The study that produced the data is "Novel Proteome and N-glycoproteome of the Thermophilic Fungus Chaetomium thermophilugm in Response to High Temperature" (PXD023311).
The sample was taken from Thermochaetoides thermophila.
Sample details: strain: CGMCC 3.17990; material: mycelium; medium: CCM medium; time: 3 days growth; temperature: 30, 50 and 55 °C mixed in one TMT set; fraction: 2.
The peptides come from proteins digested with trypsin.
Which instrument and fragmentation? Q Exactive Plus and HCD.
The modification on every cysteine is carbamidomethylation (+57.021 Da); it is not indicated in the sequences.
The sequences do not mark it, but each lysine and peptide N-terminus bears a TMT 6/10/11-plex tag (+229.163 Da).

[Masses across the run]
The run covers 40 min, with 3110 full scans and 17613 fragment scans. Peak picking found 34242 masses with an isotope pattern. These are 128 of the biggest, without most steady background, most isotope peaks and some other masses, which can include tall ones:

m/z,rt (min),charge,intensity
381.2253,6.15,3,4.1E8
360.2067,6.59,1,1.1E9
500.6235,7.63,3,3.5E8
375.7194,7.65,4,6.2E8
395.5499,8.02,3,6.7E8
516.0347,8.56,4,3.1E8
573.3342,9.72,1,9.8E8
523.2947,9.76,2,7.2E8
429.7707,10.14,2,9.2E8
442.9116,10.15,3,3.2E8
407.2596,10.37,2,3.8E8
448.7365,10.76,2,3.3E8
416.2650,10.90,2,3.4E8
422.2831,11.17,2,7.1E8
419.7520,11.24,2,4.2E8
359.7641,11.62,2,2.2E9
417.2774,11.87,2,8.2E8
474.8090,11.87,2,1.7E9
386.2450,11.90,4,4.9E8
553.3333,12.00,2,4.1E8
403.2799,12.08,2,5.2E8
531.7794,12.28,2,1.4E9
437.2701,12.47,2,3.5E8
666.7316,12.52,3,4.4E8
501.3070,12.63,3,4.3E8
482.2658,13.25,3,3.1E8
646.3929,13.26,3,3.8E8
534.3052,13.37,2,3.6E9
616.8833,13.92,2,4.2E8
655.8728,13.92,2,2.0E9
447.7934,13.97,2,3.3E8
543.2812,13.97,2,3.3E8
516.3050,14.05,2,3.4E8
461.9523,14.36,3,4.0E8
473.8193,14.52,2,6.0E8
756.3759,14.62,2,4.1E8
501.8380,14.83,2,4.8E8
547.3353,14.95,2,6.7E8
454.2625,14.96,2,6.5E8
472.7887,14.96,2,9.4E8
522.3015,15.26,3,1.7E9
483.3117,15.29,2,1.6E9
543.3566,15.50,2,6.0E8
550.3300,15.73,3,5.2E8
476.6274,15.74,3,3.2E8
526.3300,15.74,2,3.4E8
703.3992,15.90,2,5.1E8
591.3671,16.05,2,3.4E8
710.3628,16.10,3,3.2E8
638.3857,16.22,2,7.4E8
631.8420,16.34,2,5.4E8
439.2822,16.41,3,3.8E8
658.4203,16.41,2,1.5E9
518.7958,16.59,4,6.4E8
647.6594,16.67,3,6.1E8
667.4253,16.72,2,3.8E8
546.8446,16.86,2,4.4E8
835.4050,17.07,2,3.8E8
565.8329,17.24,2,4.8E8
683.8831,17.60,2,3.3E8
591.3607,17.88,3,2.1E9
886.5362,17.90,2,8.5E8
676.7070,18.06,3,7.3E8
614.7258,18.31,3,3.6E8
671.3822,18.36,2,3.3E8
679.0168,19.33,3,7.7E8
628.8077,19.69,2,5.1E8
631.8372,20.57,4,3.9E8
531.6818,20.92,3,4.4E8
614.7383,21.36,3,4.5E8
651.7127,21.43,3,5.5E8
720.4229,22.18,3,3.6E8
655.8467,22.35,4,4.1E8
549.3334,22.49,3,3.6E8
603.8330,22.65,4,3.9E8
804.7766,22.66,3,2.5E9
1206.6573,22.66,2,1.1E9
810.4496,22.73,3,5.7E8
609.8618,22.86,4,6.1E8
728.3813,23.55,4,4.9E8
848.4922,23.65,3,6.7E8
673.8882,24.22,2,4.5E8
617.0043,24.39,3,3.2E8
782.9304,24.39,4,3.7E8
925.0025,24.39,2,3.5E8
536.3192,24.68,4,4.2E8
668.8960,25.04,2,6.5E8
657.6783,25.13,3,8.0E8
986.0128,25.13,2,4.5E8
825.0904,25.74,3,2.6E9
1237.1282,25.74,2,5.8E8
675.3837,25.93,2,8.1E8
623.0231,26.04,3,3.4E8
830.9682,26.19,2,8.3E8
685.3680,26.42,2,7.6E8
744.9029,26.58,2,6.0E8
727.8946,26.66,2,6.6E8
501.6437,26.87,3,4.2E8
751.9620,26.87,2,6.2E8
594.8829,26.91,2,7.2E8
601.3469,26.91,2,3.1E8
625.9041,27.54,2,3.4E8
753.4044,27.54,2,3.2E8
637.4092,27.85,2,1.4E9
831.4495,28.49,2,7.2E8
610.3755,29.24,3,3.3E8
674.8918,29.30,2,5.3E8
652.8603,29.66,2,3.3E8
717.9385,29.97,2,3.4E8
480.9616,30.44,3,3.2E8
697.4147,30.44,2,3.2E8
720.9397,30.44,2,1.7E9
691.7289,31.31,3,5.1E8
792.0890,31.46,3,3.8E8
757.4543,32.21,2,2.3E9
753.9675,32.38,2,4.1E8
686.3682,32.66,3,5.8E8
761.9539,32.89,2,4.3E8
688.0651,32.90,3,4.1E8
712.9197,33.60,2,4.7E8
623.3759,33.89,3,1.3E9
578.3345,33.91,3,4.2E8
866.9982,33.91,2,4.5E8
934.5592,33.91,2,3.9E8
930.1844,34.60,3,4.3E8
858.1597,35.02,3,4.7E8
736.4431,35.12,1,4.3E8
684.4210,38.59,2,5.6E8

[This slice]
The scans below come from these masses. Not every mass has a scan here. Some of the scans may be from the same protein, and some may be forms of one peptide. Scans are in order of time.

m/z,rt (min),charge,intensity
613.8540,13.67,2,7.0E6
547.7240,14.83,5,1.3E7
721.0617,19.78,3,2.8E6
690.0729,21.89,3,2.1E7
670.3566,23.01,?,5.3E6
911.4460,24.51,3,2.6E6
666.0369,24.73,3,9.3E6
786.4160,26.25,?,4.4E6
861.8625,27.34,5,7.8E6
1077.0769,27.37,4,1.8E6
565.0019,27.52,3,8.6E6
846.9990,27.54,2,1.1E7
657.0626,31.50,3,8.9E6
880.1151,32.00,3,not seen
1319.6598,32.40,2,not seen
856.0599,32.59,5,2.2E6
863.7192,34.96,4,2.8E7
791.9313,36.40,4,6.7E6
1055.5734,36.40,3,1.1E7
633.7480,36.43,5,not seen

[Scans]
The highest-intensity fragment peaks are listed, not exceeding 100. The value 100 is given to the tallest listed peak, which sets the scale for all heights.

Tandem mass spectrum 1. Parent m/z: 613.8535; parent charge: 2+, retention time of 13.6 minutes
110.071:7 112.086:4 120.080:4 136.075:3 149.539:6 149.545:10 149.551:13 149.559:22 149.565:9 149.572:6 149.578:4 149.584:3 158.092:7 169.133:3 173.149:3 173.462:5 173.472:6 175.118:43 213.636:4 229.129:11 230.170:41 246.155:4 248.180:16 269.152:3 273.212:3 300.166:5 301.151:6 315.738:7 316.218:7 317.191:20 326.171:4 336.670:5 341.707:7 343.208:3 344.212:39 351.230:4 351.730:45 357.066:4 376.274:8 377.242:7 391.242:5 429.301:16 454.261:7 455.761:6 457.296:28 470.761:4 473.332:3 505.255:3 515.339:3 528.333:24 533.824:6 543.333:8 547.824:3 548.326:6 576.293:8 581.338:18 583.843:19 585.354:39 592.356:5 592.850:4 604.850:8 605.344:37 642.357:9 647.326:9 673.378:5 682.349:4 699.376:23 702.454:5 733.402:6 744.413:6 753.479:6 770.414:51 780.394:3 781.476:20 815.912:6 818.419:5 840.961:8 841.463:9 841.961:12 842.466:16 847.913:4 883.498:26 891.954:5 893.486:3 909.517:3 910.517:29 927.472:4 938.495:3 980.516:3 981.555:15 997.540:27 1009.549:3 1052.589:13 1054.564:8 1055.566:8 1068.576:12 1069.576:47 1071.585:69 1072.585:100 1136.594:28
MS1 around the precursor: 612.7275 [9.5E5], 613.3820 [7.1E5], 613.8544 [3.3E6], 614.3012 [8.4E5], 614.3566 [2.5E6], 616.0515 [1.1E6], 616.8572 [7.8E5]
Leading candidate: NIAGPVEAAR, 99%
Source protein: DUF2423 domain-containing protein (CTHT_0070290, G0SHK0, Chaetomium thermophilum)
Interpreted peaks: 175.118 y1 | 246.155 y2 | 317.191 y3 | 642.357 y6 | 699.376 y7 | 770.414 y8 | 883.498 y9 | 344.212 b1 | 457.296 b2 | 528.333 b3 | 585.354 b4 | 781.476 b6 | 910.517 b7 | 981.555 b8 | 1052.589 b9 | 158.092 y1-NH3 | 229.129 y2-NH3 | 300.166 y3-NH3 | 682.349 y7-NH3 | 893.486 b7-NH3 | 316.218 a1 | 429.301 a2 | 753.479 a6 | 604.850 prec-H2O^2+ | 605.344 prec-NH3^2+ | 326.171 int(PVE) | 112.086 imm R-NH3 | 230.170 intact tag

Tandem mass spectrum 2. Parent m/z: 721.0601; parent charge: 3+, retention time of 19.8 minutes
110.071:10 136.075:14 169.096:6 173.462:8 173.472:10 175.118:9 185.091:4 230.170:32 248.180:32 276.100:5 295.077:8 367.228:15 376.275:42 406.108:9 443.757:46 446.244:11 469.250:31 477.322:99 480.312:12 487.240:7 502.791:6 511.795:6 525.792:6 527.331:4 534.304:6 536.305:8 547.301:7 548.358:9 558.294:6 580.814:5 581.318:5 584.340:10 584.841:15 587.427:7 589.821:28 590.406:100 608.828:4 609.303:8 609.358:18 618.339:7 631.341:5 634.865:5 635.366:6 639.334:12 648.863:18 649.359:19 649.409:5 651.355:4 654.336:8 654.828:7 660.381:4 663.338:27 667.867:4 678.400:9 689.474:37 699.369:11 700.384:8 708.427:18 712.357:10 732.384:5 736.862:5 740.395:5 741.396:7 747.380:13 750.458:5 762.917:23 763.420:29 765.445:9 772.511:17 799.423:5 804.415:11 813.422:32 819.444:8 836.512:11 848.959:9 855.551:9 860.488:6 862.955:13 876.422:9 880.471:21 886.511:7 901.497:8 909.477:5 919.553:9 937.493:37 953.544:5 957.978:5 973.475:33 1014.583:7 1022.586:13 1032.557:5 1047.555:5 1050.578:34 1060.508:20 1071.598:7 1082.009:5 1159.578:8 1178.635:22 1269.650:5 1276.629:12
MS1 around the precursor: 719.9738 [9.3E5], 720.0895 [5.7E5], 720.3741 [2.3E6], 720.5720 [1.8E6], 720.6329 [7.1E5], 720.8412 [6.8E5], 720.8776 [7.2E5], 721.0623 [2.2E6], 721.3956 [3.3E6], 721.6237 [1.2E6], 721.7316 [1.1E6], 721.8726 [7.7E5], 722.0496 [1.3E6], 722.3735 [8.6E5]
Leading candidate: HIEVGDGLQM(+15.99)M(+15.99)VITK, 99%
Source protein: Putative proteasome protein (CTHT_0010260, G0S0J7, Chaetomium thermophilum)
Interpreted peaks: 376.275 y1 | 477.322 y2 | 590.406 y3 | 689.474 y4 | 836.512 y5 | 367.228 b1 | 480.312 b2 | 609.358 b3 | 708.427 b4 | 765.445 b5 | 880.471 b6 | 937.493 b7 | 469.250 b7^2+ | 1050.578 b8 | 525.792 b8^2+ | 1178.635 b9 | 589.821 b9^2+ | 663.338 b10^2+ | 736.862 b11^2+ | 772.511 y5-CH4SO | 919.553 y6-CH4SO | 547.301 y7-H2O^2+ | 1032.557 b8-H2O | 580.814 b9-H2O^2+ | 654.336 b10-H2O^2+ | 654.828 b10-NH3^2+ | 1022.586 a8 | 276.100 int(QM(+15.99)) | 295.077 int(M(+15.99)M(+15.99)) | 110.071 imm H | 230.170 intact tag | 581.318 b9-H2O^2+ iso1

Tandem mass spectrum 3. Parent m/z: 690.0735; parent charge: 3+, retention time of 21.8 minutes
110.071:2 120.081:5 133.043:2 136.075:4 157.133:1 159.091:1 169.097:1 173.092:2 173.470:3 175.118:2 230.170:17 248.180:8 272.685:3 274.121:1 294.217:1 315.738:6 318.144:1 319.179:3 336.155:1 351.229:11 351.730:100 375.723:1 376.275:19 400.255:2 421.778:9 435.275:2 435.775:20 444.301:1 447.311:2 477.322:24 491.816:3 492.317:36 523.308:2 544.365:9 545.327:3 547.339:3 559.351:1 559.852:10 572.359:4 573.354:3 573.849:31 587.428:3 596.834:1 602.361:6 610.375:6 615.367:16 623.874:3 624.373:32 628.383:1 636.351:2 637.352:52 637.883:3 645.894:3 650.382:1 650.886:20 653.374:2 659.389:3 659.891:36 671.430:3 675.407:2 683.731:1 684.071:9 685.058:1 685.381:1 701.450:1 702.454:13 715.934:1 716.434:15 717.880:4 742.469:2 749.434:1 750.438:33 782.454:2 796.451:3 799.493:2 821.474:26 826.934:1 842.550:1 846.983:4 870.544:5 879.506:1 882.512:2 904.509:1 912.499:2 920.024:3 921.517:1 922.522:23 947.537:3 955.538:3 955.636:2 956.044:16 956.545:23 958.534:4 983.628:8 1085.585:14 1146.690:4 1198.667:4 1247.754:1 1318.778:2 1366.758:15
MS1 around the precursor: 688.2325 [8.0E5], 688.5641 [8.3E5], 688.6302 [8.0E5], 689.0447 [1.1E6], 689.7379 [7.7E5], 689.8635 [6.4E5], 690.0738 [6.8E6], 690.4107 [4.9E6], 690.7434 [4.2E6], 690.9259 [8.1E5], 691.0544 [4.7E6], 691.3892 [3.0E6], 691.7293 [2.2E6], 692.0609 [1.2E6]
Leading candidate: KDPALYTALCTK, 99%
Source protein: Importin N-terminal domain-containing protein (CTHT_0036850, G0S7M4, Chaetomium thermophilum)
Interpreted peaks: 376.275 y1 | 477.322 y2 | 637.352 y3 | 319.179 y3^2+ | 750.438 y4 | 375.723 y4^2+ | 821.474 y5 | 922.522 y6 | 1085.585 y7 | 1198.667 y8 | 1366.758 y10 | 587.428 b1 | 294.217 b1^2+ | 702.454 b2 | 351.730 b2^2+ | 400.255 b3^2+ | 870.544 b4 | 435.775 b4^2+ | 983.628 b5 | 492.317 b5^2+ | 1146.690 b6 | 573.849 b6^2+ | 624.373 b7^2+ | 1318.778 b8 | 659.891 b8^2+ | 716.434 b9^2+ | 796.451 b10^2+ | 904.509 y6-H2O | 615.367 b7-H2O^2+ | 650.886 b8-H2O^2+ | 842.550 a4 | 955.636 a5 | 684.071 prec-H2O^3+ | 169.097 int(PA) | 173.092 int(TA) | 274.121 int(LC) | 318.144 int(YTA-H2O) | 336.155 int(YTA) | 133.043 imm C(cam) | 136.075 imm Y | 230.170 intact tag

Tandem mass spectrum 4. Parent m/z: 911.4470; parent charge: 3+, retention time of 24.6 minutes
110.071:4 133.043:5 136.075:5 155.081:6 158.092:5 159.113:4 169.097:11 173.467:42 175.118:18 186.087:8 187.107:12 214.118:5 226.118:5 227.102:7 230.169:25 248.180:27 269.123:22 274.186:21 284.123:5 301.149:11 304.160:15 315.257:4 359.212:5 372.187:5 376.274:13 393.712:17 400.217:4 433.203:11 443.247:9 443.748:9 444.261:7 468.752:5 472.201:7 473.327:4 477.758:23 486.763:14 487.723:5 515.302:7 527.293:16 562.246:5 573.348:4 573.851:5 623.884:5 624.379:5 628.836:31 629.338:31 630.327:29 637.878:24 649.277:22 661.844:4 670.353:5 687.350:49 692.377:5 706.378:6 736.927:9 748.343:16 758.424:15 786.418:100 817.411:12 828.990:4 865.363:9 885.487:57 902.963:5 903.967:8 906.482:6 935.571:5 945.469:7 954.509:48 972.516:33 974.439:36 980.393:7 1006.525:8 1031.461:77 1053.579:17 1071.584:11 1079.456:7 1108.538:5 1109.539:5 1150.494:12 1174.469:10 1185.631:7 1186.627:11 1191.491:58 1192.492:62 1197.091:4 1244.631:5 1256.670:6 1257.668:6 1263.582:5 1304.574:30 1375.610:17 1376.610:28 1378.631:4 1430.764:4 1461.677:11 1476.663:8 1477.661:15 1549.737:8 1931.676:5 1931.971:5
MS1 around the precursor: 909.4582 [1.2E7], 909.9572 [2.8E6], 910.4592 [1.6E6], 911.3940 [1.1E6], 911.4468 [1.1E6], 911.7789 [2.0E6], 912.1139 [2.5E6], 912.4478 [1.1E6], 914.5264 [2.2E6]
Leading candidate: DVADGVVSVNATALCGPEVSEEER, 99%
Source protein: threonine--tRNA ligase (CTHT_0060580, G0SF27, Chaetomium thermophilum)
Interpreted peaks: 175.118 y1 | 304.160 y2 | 433.203 y3 | 562.246 y4 | 649.277 y5 | 748.343 y6 | 974.439 y8 | 487.723 y8^2+ | 1031.461 y9 | 1191.491 y10 | 1304.574 y11 | 1375.610 y12 | 1476.663 y13 | 444.261 b2 | 515.302 b3 | 630.327 b4 | 687.350 b5 | 786.418 b6 | 885.487 b7 | 972.516 b8 | 1071.584 b9 | 1185.631 b10 | 1256.670 b11 | 158.092 y1-NH3 | 1174.469 y10-NH3 | 954.509 b8-H2O | 1053.579 b9-H2O | 758.424 a6 | 155.081 int(GP) | 159.113 int(VS-CO) | 169.097 int(VS-H2O) | 186.087 int(NA) | 187.107 int(VS) | 214.118 int(VN) | 227.102 int(PE) | 284.123 int(GPE) | 301.149 int(SVN) | 372.187 int(SVNA) | 400.217 int(VSVN) | 133.043 imm C(cam) | 230.169 intact tag | 1192.492 y10 iso1 | 1257.668 b11 iso1

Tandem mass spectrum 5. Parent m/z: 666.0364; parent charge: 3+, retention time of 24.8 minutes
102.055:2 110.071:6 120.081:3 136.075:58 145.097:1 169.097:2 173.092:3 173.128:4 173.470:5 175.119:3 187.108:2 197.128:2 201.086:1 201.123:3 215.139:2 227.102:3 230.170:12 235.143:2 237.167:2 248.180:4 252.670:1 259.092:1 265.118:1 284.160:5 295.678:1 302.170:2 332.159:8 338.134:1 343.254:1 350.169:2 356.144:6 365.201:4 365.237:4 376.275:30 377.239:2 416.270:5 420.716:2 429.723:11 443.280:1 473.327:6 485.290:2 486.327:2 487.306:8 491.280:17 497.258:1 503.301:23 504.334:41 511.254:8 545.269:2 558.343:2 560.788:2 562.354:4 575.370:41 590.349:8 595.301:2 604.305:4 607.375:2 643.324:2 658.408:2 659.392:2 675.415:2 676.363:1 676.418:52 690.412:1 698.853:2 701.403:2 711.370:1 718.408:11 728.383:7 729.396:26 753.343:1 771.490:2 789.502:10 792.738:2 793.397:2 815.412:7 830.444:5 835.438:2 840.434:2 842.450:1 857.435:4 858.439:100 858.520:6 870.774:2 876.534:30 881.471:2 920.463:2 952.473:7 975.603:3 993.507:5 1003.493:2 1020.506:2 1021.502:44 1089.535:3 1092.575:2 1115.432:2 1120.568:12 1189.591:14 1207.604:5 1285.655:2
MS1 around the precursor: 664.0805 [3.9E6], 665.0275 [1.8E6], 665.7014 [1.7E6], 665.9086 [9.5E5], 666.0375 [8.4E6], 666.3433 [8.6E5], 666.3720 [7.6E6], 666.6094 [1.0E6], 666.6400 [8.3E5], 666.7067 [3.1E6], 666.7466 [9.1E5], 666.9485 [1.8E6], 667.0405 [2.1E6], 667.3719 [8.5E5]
Leading candidate: SVSPEEYVSLTAQK, 99%
Source protein: threonine--tRNA ligase (CTHT_0060580, G0SF27, Chaetomium thermophilum)
Interpreted peaks: 376.275 y1 | 504.334 y2 | 252.670 y2^2+ | 575.370 y3 | 676.418 y4 | 789.502 y5 | 876.534 y6 | 975.603 y7 | 416.270 b2 | 503.301 b3 | 729.396 b5 | 858.439 b6 | 1021.502 b7 | 1120.568 b8 | 1207.604 b9 | 487.306 y2-NH3 | 558.343 y3-NH3 | 658.408 y4-H2O | 659.392 y4-NH3 | 771.490 y5-H2O | 858.520 y6-H2O | 485.290 b3-H2O | 840.434 b6-H2O | 1003.493 b7-H2O | 1189.591 b9-H2O | 701.403 a5 | 830.444 a6 | 993.507 a7 | 1092.575 a8 | 145.097 int(TA-CO) | 169.097 int(VS-H2O) | 173.092 int(TA) | 173.128 int(SL-CO) | 187.108 int(VS) | 197.128 int(LT-H2O) | 201.123 int(SL) | 215.139 int(LT) | 227.102 int(PE) | 259.092 int(EE) | 284.160 int(VSP) | 302.170 int(SLT) | 332.159 int(YVS-H2O) | 338.134 int(PEE-H2O) | 350.169 int(YVS) | 356.144 int(PEE) | 102.055 imm E | 136.075 imm Y | 230.170 intact tag

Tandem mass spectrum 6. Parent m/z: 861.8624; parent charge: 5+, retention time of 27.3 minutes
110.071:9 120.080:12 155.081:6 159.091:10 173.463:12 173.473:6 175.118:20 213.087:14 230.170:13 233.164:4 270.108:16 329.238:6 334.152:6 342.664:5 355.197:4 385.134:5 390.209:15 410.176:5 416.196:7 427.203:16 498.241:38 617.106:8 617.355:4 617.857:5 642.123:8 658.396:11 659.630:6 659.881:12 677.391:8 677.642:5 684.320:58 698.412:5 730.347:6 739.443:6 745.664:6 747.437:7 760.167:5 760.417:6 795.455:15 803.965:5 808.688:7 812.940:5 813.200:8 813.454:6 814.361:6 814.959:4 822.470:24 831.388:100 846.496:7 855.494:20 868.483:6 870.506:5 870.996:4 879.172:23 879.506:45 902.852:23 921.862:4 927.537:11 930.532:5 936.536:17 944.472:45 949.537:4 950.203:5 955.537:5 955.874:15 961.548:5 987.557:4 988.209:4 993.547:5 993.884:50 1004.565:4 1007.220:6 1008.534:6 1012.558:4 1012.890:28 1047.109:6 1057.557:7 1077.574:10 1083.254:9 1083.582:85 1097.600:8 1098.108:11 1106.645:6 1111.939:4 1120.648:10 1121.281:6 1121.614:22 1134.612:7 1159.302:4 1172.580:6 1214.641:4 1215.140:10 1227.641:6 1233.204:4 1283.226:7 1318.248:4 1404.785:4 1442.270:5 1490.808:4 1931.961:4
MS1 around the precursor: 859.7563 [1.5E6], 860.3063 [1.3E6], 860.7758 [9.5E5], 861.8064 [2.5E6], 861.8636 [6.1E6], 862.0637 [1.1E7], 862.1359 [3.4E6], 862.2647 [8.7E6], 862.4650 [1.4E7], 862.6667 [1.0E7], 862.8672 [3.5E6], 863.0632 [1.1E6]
Leading candidate: VTVEHPDKLEEKFPQVAATGDGPDIIFWAHDR, 99%
Source protein: Maltose/maltodextrin-binding periplasmic protein (malE, P0AEX9, Escherichia coli)
Interpreted peaks: 175.118 y1 | 427.203 y3 | 498.241 y4 | 684.320 y5 | 342.664 y5^2+ | 831.388 y6 | 416.196 y6^2+ | 944.472 y7 | 1057.557 y8 | 1172.580 y9 | 329.238 b1 | 658.396 b4 | 795.455 b5 | 739.443 b9^2+ | 803.965 b10^2+ | 868.483 b11^2+ | 1047.109 b12^2+ | 698.412 b12^3+ | 1120.648 b13^2+ | 747.437 b13^3+ | 1233.204 b15^2+ | 822.470 b15^3+ | 855.494 b16^3+ | 1318.248 b17^2+ | 879.172 b17^3+ | 902.852 b18^3+ | 936.536 b19^3+ | 955.537 b20^3+ | 993.884 b21^3+ | 1012.890 b22^3+ | 1083.582 b24^3+ | 1121.281 b25^3+ | 410.176 y3-NH3 | 334.152 y5-NH3^2+ | 814.361 y6-NH3 | 155.081 int(GP) | 213.087 int(PD) | 270.108 int(DGP) | 385.134 int(DGPD) | 110.071 imm H | 120.080 imm F | 159.091 imm W | 230.170 intact tag | 879.506 b17^3+ iso1 | 955.874 b20^3+ iso1 | 1121.614 b25^3+ iso1

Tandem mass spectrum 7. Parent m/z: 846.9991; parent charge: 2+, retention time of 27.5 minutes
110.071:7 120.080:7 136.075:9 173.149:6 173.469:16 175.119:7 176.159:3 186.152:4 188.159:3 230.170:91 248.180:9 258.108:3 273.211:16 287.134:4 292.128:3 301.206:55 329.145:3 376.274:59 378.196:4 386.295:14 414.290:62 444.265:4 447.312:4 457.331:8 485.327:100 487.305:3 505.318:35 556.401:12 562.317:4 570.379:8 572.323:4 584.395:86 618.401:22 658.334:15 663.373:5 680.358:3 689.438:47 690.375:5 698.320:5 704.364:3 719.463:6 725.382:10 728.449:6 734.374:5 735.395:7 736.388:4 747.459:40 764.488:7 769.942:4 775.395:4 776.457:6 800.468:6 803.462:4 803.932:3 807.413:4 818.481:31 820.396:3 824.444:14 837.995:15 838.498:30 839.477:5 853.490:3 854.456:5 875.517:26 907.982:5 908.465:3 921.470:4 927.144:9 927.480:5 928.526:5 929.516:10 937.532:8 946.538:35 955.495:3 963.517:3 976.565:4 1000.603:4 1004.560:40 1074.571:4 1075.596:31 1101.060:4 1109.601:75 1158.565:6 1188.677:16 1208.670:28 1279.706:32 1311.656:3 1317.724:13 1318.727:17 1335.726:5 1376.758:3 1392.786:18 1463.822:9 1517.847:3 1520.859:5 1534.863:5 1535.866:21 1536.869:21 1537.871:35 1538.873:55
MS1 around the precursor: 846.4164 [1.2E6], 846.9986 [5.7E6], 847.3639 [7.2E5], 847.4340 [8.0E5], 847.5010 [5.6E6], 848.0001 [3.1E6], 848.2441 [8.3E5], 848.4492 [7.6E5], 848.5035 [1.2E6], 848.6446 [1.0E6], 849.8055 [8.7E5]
Leading candidate: ALAVYQEALEK, 99%
Source protein: threonine--tRNA ligase (CTHT_0060580, G0SF27, Chaetomium thermophilum)
Interpreted peaks: 376.274 y1 | 505.318 y2 | 618.401 y3 | 689.438 y4 | 818.481 y5 | 946.538 y6 | 1109.601 y7 | 1208.670 y8 | 1279.706 y9 | 1392.786 y10 | 301.206 b1 | 414.290 b2 | 485.327 b3 | 584.395 b4 | 747.459 b5 | 875.517 b6 | 1004.560 b7 | 1075.596 b8 | 1188.677 b9 | 1317.724 b10 | 487.305 y2-H2O | 800.468 y5-H2O | 928.526 y6-H2O | 929.516 y6-NH3 | 273.211 a1 | 386.295 a2 | 457.331 a3 | 556.401 a4 | 719.463 a5 | 976.565 a7 | 837.995 prec-H2O^2+ | 258.108 int(QE) | 292.128 int(YQ) | 329.145 int(QEA) | 136.075 imm Y | 230.170 intact tag | 838.498 prec-H2O^2+ iso1 | 1318.727 b10 iso1

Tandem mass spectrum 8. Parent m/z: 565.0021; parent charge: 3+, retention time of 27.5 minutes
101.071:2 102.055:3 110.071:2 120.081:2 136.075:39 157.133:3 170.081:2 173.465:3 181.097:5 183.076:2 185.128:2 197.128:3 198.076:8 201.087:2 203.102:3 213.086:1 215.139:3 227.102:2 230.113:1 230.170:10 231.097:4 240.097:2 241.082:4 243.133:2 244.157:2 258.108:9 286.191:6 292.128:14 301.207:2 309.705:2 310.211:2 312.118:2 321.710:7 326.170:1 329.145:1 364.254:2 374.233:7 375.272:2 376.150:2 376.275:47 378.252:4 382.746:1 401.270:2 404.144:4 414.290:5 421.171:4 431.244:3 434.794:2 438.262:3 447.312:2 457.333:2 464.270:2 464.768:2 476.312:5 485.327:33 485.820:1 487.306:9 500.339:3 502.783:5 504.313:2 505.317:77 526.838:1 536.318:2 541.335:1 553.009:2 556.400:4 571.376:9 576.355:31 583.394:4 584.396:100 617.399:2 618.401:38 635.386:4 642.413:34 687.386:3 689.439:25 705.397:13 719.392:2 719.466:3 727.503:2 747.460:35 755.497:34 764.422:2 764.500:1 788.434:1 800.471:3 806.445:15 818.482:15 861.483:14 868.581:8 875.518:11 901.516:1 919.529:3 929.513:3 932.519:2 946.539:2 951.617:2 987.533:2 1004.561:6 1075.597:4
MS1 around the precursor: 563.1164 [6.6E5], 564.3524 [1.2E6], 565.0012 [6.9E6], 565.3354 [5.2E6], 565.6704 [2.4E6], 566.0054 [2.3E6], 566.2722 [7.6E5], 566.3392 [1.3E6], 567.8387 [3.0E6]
Same neutral mass as scan 7, at another charge and at about the same time. The peaks in common include that scan's b7, b8, y1, y2, y3, y4, y5 and y6.
Leading candidate: ALAVYQEALEK, 99%
Source protein: threonine--tRNA ligase (CTHT_0060580, G0SF27, Chaetomium thermophilum)
Interpreted peaks: 376.275 y1 | 505.317 y2 | 618.401 y3 | 309.705 y3^2+ | 689.439 y4 | 818.482 y5 | 946.539 y6 | 301.207 b1 | 414.290 b2 | 485.327 b3 | 584.396 b4 | 747.460 b5 | 875.518 b6 | 1004.561 b7 | 1075.597 b8 | 487.306 y2-H2O | 244.157 y2-H2O^2+ | 800.471 y5-H2O | 929.513 y6-NH3 | 464.768 y6-H2O^2+ | 987.533 b7-NH3 | 457.333 a3 | 556.400 a4 | 719.466 a5 | 157.133 int(LA-CO) | 183.076 int(EA-H2O) | 185.128 int(LA) | 201.087 int(EA) | 215.139 int(LE-CO) | 230.113 int(QE-CO) | 240.097 int(QE-H2O) | 243.133 int(LE) | 258.108 int(QE) | 292.128 int(YQ) | 329.145 int(QEA) | 421.171 int(YQE) | 101.071 imm Q | 102.055 imm E | 136.075 imm Y | 230.170 intact tag

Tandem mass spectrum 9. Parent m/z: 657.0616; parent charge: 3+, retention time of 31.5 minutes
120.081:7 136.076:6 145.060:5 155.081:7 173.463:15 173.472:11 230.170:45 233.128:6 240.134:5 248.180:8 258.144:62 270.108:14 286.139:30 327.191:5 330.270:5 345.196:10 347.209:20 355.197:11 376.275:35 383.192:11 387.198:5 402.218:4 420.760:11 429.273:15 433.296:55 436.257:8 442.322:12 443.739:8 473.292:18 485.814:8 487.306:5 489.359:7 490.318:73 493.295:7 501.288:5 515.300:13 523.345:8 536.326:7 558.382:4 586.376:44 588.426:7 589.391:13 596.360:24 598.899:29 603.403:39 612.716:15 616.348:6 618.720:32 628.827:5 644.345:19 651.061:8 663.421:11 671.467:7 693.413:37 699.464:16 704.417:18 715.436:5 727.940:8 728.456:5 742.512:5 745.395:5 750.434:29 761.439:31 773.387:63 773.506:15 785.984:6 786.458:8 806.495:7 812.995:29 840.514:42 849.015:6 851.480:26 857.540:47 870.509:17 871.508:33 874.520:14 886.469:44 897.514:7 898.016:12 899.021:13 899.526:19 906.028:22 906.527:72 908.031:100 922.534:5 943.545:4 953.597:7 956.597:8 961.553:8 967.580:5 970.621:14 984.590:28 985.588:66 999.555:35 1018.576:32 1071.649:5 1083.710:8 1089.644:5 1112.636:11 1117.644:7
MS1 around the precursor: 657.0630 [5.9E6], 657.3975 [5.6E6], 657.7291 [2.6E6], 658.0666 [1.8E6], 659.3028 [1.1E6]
Leading candidate: DGIEEILLPLKRD, 99%
Source protein: Putative proteasome protein (CTHT_0010260, G0S0J7, Chaetomium thermophilum)
Interpreted peaks: 857.540 y5 | 429.273 y5^2+ | 970.621 y6 | 485.814 y6^2+ | 1083.710 y7 | 598.899 y8^2+ | 663.421 y9^2+ | 727.940 y10^2+ | 812.995 y12^2+ | 345.196 b1 | 402.218 b2 | 515.300 b3 | 644.345 b4 | 773.387 b5 | 886.469 b6 | 999.555 b7 | 1112.636 b8 | 840.514 b11^2+ | 420.760 y5-NH3^2+ | 953.597 y6-NH3 | 487.306 a3 | 616.348 a4 | 745.395 a5 | 651.061 prec-H2O^3+ | 230.170 intact tag

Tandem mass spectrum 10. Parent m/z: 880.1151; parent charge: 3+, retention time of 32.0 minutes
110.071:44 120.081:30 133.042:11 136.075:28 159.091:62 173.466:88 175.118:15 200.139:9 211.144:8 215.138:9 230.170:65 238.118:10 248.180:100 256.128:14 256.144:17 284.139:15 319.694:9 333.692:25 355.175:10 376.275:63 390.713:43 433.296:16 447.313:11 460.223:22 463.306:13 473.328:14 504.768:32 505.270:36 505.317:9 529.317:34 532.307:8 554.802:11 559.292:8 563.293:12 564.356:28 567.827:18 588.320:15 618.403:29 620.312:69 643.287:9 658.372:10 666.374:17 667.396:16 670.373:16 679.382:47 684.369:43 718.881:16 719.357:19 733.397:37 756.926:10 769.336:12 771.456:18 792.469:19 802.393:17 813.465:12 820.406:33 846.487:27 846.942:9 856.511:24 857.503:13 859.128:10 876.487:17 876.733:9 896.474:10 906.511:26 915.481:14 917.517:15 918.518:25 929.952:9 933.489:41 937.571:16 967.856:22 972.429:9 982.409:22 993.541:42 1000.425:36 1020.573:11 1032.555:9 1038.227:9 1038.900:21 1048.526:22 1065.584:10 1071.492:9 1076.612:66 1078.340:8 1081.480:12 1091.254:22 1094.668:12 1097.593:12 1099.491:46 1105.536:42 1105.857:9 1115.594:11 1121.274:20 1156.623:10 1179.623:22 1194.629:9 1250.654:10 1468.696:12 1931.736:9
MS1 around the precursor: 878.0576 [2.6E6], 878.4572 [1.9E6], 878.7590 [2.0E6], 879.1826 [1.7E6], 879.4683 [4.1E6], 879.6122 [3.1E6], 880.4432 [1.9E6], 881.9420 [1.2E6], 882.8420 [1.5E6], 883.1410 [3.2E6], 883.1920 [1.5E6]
Leading candidate: GETAMTIN(+0.98)GPWAWSNIDTSK, 99%
Source protein: Maltose/maltodextrin-binding periplasmic protein (malE, P0AEX9, Escherichia coli)
Interpreted peaks: 376.275 y1 | 463.306 y2 | 564.356 y3 | 679.382 y4 | 792.469 y5 | 906.511 y6 | 993.541 y7 | 1179.623 y8 | 1250.654 y9 | 718.881 y10^2+ | 588.320 b4 | 719.357 b5 | 820.406 b6 | 933.489 b7 | 1048.526 b8 | 1105.536 b9 | 802.393 b6-H2O | 915.481 b7-H2O | 355.175 int(PWA) | 159.091 imm W | 230.170 intact tag

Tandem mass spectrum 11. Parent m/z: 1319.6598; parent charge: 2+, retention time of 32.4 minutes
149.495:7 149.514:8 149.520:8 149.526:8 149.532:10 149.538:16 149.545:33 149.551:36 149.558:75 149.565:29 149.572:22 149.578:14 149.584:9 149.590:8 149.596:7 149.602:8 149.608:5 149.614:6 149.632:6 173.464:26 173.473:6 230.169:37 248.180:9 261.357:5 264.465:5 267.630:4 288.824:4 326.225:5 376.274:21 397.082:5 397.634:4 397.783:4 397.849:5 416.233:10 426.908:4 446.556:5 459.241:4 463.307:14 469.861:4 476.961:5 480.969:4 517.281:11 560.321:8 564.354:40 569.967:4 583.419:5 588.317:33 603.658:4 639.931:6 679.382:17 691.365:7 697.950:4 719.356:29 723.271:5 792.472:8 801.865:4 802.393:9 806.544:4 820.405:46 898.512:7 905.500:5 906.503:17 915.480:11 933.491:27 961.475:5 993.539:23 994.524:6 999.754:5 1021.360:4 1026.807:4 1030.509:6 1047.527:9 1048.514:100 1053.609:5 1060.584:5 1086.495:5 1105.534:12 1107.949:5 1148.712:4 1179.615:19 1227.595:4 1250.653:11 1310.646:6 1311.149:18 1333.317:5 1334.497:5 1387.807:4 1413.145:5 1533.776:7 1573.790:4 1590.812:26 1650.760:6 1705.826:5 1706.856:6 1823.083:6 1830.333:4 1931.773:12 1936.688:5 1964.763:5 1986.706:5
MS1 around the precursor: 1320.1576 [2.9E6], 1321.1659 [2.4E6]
The same neutral mass as scan 10, in a different charge state and at about the same time. Shared peaks include scan 10's y2, y3, y4, y5, y6, y7, y8 and y9.
Leading candidate: GETAMTIN(+0.98)GPWAWSNIDTSK, 99%
Source protein: Maltose/maltodextrin-binding periplasmic protein (malE, P0AEX9, Escherichia coli)
Interpreted peaks: 376.274 y1 | 463.307 y2 | 564.354 y3 | 679.382 y4 | 792.472 y5 | 906.503 y6 | 993.539 y7 | 1179.615 y8 | 1250.653 y9 | 1533.776 y11 | 1590.812 y12 | 1705.826 y13 | 416.233 b2 | 517.281 b3 | 588.317 b4 | 719.356 b5 | 820.405 b6 | 933.491 b7 | 1048.514 b8 | 1105.534 b9 | 1573.790 y12-NH3 | 802.393 b6-H2O | 915.480 b7-H2O | 1030.509 b8-H2O | 560.321 a4 | 691.365 a5 | 905.500 a7 | 1310.646 prec-H2O^2+ | 1311.149 prec-NH3^2+ | 230.169 intact tag

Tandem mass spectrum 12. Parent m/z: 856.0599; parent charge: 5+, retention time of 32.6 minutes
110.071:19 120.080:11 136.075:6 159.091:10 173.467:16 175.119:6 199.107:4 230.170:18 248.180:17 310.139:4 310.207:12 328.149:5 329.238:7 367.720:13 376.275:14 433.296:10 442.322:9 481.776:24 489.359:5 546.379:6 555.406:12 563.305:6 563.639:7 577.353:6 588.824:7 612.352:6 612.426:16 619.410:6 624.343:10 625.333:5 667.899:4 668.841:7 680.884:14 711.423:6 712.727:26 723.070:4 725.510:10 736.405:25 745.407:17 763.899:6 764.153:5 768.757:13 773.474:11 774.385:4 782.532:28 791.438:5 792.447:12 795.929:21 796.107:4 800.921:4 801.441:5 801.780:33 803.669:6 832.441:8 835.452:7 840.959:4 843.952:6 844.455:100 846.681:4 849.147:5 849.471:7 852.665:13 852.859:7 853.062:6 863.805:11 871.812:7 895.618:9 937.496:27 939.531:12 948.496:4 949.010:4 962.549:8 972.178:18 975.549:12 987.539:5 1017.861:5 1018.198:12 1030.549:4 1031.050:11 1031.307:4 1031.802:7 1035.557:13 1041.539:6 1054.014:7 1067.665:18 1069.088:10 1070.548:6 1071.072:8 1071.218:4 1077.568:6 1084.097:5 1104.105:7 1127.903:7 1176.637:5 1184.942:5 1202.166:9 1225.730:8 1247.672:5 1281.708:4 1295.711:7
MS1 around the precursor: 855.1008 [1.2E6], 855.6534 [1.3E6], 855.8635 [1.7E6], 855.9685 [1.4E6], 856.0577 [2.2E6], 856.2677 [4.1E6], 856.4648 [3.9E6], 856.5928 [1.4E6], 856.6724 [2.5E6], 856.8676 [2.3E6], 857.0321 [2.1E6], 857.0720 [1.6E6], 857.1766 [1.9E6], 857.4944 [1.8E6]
Leading candidate: VLLGLGLGDGTHGEDKDAPVWPTELAVDLDDSKR, 90%
Source protein: threonine--tRNA ligase (CTHT_0060580, G0SF27, Chaetomium thermophilum)
Interpreted peaks: 175.119 y1 | 619.410 y3 | 310.207 y3^2+ | 367.720 y4^2+ | 962.549 y6 | 481.776 y6^2+ | 1077.568 y7 | 1176.637 y8 | 588.824 y8^2+ | 1247.672 y9 | 624.343 y9^2+ | 680.884 y10^2+ | 745.407 y11^2+ | 795.929 y12^2+ | 844.455 y13^2+ | 563.305 y13^3+ | 937.496 y14^2+ | 625.333 y14^3+ | 1035.557 y16^2+ | 1071.072 y17^2+ | 871.812 y19^3+ | 972.178 y22^3+ | 1017.861 y23^3+ | 1070.548 y25^3+ | 1127.903 y27^3+ | 329.238 b1 | 442.322 b2 | 555.406 b3 | 612.426 b4 | 725.510 b5 | 782.532 b6 | 895.618 b7 | 1067.665 b9 | 1225.730 b11 | 832.441 b15^2+ | 712.727 b17^3+ | 1104.105 b18^2+ | 736.405 b18^3+ | 768.757 b19^3+ | 1202.166 b20^2+ | 801.780 b20^3+ | 863.805 b21^3+ | 835.452 y13-H2O^2+ | 852.665 prec-NH3^5+ | 199.107 int(PT) | 310.139 int(PTE-H2O) | 328.149 int(PTE) | 110.071 imm H | 159.091 imm W | 230.170 intact tag | 563.639 y13^3+ iso1 | 852.859 prec-NH3^5+ iso1 | 853.062 prec-NH3^5+ iso2 | 1018.198 y23^3+ iso1

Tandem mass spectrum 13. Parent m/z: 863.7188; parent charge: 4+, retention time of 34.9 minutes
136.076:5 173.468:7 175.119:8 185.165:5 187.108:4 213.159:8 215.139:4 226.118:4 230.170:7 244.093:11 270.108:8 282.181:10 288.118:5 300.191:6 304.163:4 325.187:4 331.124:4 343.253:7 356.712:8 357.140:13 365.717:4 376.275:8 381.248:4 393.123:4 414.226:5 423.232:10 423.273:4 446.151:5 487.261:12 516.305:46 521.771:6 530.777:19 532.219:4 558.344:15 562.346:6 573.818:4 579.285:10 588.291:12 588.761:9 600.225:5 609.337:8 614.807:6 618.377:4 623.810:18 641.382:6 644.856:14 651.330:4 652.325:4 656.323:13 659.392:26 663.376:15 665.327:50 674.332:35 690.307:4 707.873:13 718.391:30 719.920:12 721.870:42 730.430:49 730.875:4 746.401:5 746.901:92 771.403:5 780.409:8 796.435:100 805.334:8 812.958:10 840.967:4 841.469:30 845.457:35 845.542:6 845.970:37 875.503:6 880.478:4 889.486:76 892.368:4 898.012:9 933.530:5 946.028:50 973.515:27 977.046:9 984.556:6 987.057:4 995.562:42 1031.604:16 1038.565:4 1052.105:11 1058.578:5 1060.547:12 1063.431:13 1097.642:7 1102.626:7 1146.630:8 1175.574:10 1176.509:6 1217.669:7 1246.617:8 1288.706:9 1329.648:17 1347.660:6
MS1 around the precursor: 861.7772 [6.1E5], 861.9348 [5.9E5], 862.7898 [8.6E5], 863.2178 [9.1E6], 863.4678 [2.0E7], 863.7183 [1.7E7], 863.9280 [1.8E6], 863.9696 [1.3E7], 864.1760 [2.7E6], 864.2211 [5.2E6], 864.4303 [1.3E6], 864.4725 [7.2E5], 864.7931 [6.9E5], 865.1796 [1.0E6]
Leading candidate: IGGTTADQSDATIVLSVVGFAADGEALKER with an M+2 precursor, 99%
Source protein: Putative proteasome protein (CTHT_0010260, G0S0J7, Chaetomium thermophilum)
Interpreted peaks: 175.119 y1 | 304.163 y2 | 845.542 y5 | 423.273 y5^2+ | 1031.604 y7 | 516.305 y7^2+ | 1146.630 y8 | 573.818 y8^2+ | 1217.669 y9 | 609.337 y9^2+ | 1288.706 y10 | 644.856 y10^2+ | 718.391 y11^2+ | 746.901 y12^2+ | 796.435 y13^2+ | 845.970 y14^2+ | 889.486 y15^2+ | 946.028 y16^2+ | 995.562 y17^2+ | 1052.105 y18^2+ | 1102.626 y19^2+ | 343.253 b1 | 558.344 b4 | 659.392 b5 | 730.430 b6 | 845.457 b7 | 973.515 b8 | 1060.547 b9 | 1175.574 b10 | 1246.617 b11 | 1347.660 b12 | 880.478 y15-H2O^2+ | 987.057 y17-NH3^2+ | 641.382 b5-H2O | 1329.648 b12-H2O | 185.165 int(IV-CO) | 187.108 int(SV) | 213.159 int(IV) | 215.139 int(TI) | 244.093 int(DQ) | 270.108 int(TAD-H2O) | 282.181 int(VLS-H2O) | 288.118 int(TAD) | 300.191 int(VLS) | 331.124 int(DQS) | 446.151 int(DQSD) | 230.170 intact tag

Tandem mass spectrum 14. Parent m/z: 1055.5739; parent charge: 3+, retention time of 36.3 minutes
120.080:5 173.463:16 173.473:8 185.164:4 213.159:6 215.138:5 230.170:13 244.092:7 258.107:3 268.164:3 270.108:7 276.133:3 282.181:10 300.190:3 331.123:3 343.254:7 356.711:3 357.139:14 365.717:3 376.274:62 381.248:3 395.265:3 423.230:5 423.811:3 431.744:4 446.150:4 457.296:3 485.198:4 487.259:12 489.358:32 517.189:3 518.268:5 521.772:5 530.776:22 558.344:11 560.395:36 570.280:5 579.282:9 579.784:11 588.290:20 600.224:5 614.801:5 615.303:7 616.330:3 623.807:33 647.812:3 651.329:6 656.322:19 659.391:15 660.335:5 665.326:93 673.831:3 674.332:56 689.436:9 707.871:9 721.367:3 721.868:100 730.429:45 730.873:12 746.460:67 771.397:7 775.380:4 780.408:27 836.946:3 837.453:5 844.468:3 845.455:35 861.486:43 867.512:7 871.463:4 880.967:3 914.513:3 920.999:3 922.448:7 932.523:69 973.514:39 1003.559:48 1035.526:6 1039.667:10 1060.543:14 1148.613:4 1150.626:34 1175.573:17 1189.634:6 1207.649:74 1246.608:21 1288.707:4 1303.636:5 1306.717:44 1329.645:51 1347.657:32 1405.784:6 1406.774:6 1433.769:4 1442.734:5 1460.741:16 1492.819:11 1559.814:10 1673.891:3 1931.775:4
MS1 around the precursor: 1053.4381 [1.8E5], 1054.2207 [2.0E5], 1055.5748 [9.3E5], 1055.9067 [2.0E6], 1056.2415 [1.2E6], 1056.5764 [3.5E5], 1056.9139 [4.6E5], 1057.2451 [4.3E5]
Leading candidate: IGGTTADQSDATIVLSVVGFAADGEALK, 99%
Source protein: Putative proteasome protein (CTHT_0010260, G0S0J7, Chaetomium thermophilum)
Interpreted peaks: 376.274 y1 | 489.358 y2 | 560.395 y3 | 689.436 y4 | 746.460 y5 | 861.486 y6 | 932.523 y7 | 1003.559 y8 | 1150.626 y9 | 1207.649 y10 | 1306.717 y11 | 1405.784 y12 | 1492.819 y13 | 343.254 b1 | 457.296 b3 | 558.344 b4 | 659.391 b5 | 730.429 b6 | 845.455 b7 | 973.514 b8 | 1060.543 b9 | 1175.573 b10 | 1246.608 b11 | 1347.657 b12 | 1460.741 b13 | 1559.814 b14 | 914.513 y7-H2O | 1189.634 y10-H2O | 1288.707 y11-H2O | 1329.645 b12-H2O | 1442.734 b13-H2O | 185.164 int(IV-CO) | 213.159 int(IV) | 215.138 int(TI) | 244.092 int(DQ) | 258.107 int(AAD) | 276.133 int(GFA) | 282.181 int(VLS-H2O) | 300.190 int(VLS) | 331.123 int(DQS) | 446.150 int(DQSD) | 120.080 imm F | 230.170 intact tag
Likely interfering peptide: DFGPEFIITLAPVATAMTTDLKK/3 at m/z 1056.27, with 775.380 b5 | 922.448 b6 | 1035.526 b7 | 1148.613 b8

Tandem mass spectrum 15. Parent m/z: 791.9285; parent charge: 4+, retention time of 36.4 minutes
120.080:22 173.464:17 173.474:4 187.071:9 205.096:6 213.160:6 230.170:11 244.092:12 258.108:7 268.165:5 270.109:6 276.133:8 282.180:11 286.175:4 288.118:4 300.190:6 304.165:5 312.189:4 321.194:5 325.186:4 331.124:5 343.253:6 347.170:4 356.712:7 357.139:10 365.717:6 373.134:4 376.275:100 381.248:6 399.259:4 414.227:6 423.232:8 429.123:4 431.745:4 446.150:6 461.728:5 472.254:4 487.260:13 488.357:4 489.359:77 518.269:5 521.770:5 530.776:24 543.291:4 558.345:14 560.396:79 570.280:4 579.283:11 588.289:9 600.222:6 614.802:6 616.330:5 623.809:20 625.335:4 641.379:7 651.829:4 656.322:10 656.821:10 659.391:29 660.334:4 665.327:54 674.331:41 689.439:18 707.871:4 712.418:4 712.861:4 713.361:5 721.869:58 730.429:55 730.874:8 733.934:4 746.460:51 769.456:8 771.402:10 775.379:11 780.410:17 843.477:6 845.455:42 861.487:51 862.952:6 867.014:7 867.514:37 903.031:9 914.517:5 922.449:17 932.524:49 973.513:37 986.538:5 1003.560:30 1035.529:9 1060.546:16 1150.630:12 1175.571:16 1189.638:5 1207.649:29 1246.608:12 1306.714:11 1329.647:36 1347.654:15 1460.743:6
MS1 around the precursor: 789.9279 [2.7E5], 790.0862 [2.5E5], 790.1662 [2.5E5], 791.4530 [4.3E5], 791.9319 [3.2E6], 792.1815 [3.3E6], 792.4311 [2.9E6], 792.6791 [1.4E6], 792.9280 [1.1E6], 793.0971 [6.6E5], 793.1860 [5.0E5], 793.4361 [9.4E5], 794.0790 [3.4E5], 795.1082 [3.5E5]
Same neutral mass as scan 14, in a different charge state and at about the same time. Shared peaks include scan 14's y4, y5, y6, y7, y8, y9, y10 and y11.
Leading candidate: IGGTTADQSDATIVLSVVGFAADGEALK, 99%
Source protein: Putative proteasome protein (CTHT_0010260, G0S0J7, Chaetomium thermophilum)
Interpreted peaks: 376.275 y1 | 489.359 y2 | 560.396 y3 | 689.439 y4 | 746.460 y5 | 861.487 y6 | 932.524 y7 | 1003.560 y8 | 1150.630 y9 | 1207.649 y10 | 1306.714 y11 | 343.253 b1 | 558.345 b4 | 659.391 b5 | 730.429 b6 | 845.455 b7 | 973.513 b8 | 1060.546 b9 | 1175.571 b10 | 1246.608 b11 | 1347.654 b12 | 1460.743 b13 | 843.477 y6-H2O | 914.517 y7-H2O | 986.538 y8-NH3 | 1189.638 y10-H2O | 641.379 b5-H2O | 712.418 b6-H2O | 1329.647 b12-H2O | 187.071 int(AD) | 205.096 int(GF) | 213.160 int(IV) | 244.092 int(DQ) | 258.108 int(AAD) | 268.165 int(ATI-H2O) | 270.109 int(TAD-H2O) | 276.133 int(GFA) | 282.180 int(VLS-H2O) | 286.175 int(ATI) | 288.118 int(TAD) | 300.190 int(VLS) | 304.165 int(VGF) | 331.124 int(DQS) | 347.170 int(GFAA) | 373.134 int(ADGE) | 399.259 int(VLSV) | 446.150 int(DQSD) | 120.080 imm F | 230.170 intact tag

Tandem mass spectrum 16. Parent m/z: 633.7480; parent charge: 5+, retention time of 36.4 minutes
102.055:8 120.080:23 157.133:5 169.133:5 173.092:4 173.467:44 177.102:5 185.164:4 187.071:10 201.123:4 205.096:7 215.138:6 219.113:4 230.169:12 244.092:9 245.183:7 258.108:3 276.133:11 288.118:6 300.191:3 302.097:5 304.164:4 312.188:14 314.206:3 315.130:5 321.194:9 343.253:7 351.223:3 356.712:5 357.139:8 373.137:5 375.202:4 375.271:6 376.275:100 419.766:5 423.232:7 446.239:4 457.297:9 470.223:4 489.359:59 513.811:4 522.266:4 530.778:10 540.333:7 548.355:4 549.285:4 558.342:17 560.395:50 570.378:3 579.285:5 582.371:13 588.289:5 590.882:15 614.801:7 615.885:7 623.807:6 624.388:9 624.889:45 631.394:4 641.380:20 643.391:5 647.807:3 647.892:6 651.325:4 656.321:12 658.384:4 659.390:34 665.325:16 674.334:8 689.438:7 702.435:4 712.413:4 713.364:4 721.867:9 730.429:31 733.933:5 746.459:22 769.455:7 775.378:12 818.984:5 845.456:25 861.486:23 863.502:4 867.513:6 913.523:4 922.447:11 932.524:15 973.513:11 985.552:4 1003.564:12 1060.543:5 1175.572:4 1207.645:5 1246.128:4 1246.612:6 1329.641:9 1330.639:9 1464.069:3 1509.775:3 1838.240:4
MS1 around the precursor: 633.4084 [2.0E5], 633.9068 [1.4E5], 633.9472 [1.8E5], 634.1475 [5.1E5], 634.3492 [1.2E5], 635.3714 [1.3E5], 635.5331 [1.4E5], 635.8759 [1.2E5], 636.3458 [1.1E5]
The same neutral mass as scan 14, at another charge and at about the same time. The peaks in common include that scan's y2, y3, y4, y5, y6, y7, y8 and y10.
Leading candidate: IGGTTADQSDATIVLSVVGFAADGEALK, 99%
Source protein: Putative proteasome protein (CTHT_0010260, G0S0J7, Chaetomium thermophilum)
Interpreted peaks: 376.275 y1 | 489.359 y2 | 245.183 y2^2+ | 560.395 y3 | 689.438 y4 | 746.459 y5 | 861.486 y6 | 932.524 y7 | 1003.564 y8 | 1207.645 y10 | 343.253 b1 | 457.297 b3 | 558.342 b4 | 659.390 b5 | 730.429 b6 | 845.456 b7 | 973.513 b8 | 1060.543 b9 | 1175.572 b10 | 1246.612 b11 | 985.552 y8-H2O | 540.333 b4-H2O | 641.380 b5-H2O | 712.413 b6-H2O | 1329.641 b12-H2O | 1330.639 b12-NH3 | 631.394 a5 | 702.435 a6 | 173.092 int(TA) | 177.102 int(GF-CO) | 187.071 int(AD) | 201.123 int(LS) | 205.096 int(GF) | 215.138 int(TI) | 219.113 int(FA) | 244.092 int(DQ) | 258.108 int(AAD) | 276.133 int(GFA) | 288.118 int(TAD) | 300.191 int(VLS) | 302.097 int(DGE) | 304.164 int(VGF) | 314.206 int(TIV) | 315.130 int(ADQ) | 373.137 int(ADGE) | 375.202 int(VGFA) | 102.055 imm E | 120.080 imm F | 230.169 intact tag

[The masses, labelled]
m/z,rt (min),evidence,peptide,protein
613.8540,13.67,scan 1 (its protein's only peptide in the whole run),NIAGPVEAAR,DUF2423 domain-containing protein (G0SHK0) (rests on one peptide)
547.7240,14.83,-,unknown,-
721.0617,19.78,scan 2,HIEVGDGLQM(+15.99)M(+15.99)VITK,Putative proteasome protein (G0S0J7)
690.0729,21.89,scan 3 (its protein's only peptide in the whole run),KDPALYTALCTK,Importin N-terminal domain-containing protein (G0S7M4) (rests on one peptide)
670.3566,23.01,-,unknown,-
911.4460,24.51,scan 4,DVADGVVSVNATALCGPEVSEEER,threonine--tRNA ligase (G0SF27)
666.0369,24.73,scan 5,SVSPEEYVSLTAQK,threonine--tRNA ligase (G0SF27)
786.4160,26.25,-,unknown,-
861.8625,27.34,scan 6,VTVEHPDKLEEKFPQVAATGDGPDIIFWAHDR,malE
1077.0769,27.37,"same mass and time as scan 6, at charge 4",VTVEHPDKLEEKFPQVAATGDGPDIIFWAHDR,malE
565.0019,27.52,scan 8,ALAVYQEALEK,threonine--tRNA ligase (G0SF27)
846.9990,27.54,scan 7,ALAVYQEALEK,threonine--tRNA ligase (G0SF27)
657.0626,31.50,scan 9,DGIEEILLPLKRD,Putative proteasome protein (G0S0J7)
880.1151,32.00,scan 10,GETAMTIN(+0.98)GPWAWSNIDTSK,malE
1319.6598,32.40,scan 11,GETAMTIN(+0.98)GPWAWSNIDTSK,malE
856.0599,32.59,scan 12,VLLGLGLGDGTHGEDKDAPVWPTELAVDLDDSKR,threonine--tRNA ligase (G0SF27)
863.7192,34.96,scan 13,IGGTTADQSDATIVLSVVGFAADGEALKER with an M+2 precursor,Putative proteasome protein (G0S0J7)
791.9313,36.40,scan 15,IGGTTADQSDATIVLSVVGFAADGEALK,Putative proteasome protein (G0S0J7)
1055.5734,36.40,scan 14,IGGTTADQSDATIVLSVVGFAADGEALK,Putative proteasome protein (G0S0J7)
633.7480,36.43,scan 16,IGGTTADQSDATIVLSVVGFAADGEALK,Putative proteasome protein (G0S0J7)

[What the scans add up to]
- Scans 2, 9, 13, 14, 15 and 16: 4 peptides of Putative proteasome protein (CTHT_0010260, G0S0J7, Chaetomium thermophilum). These scans cover residues 79-108 and 238-265 of its 265 residues.
- Scans 4, 5, 7, 8 and 12: 4 peptides of threonine--tRNA ligase (CTHT_0060580, G0SF27, Chaetomium thermophilum). These scans cover residues 431-464, 488-511, 614-627 and 629-639 of its 798 residues.
- Scans 6, 10 and 11: 2 peptides of Maltose/maltodextrin-binding periplasmic protein (malE, P0AEX9, Escherichia coli). These scans cover residues 61-92 and 246-265 of its 396 residues.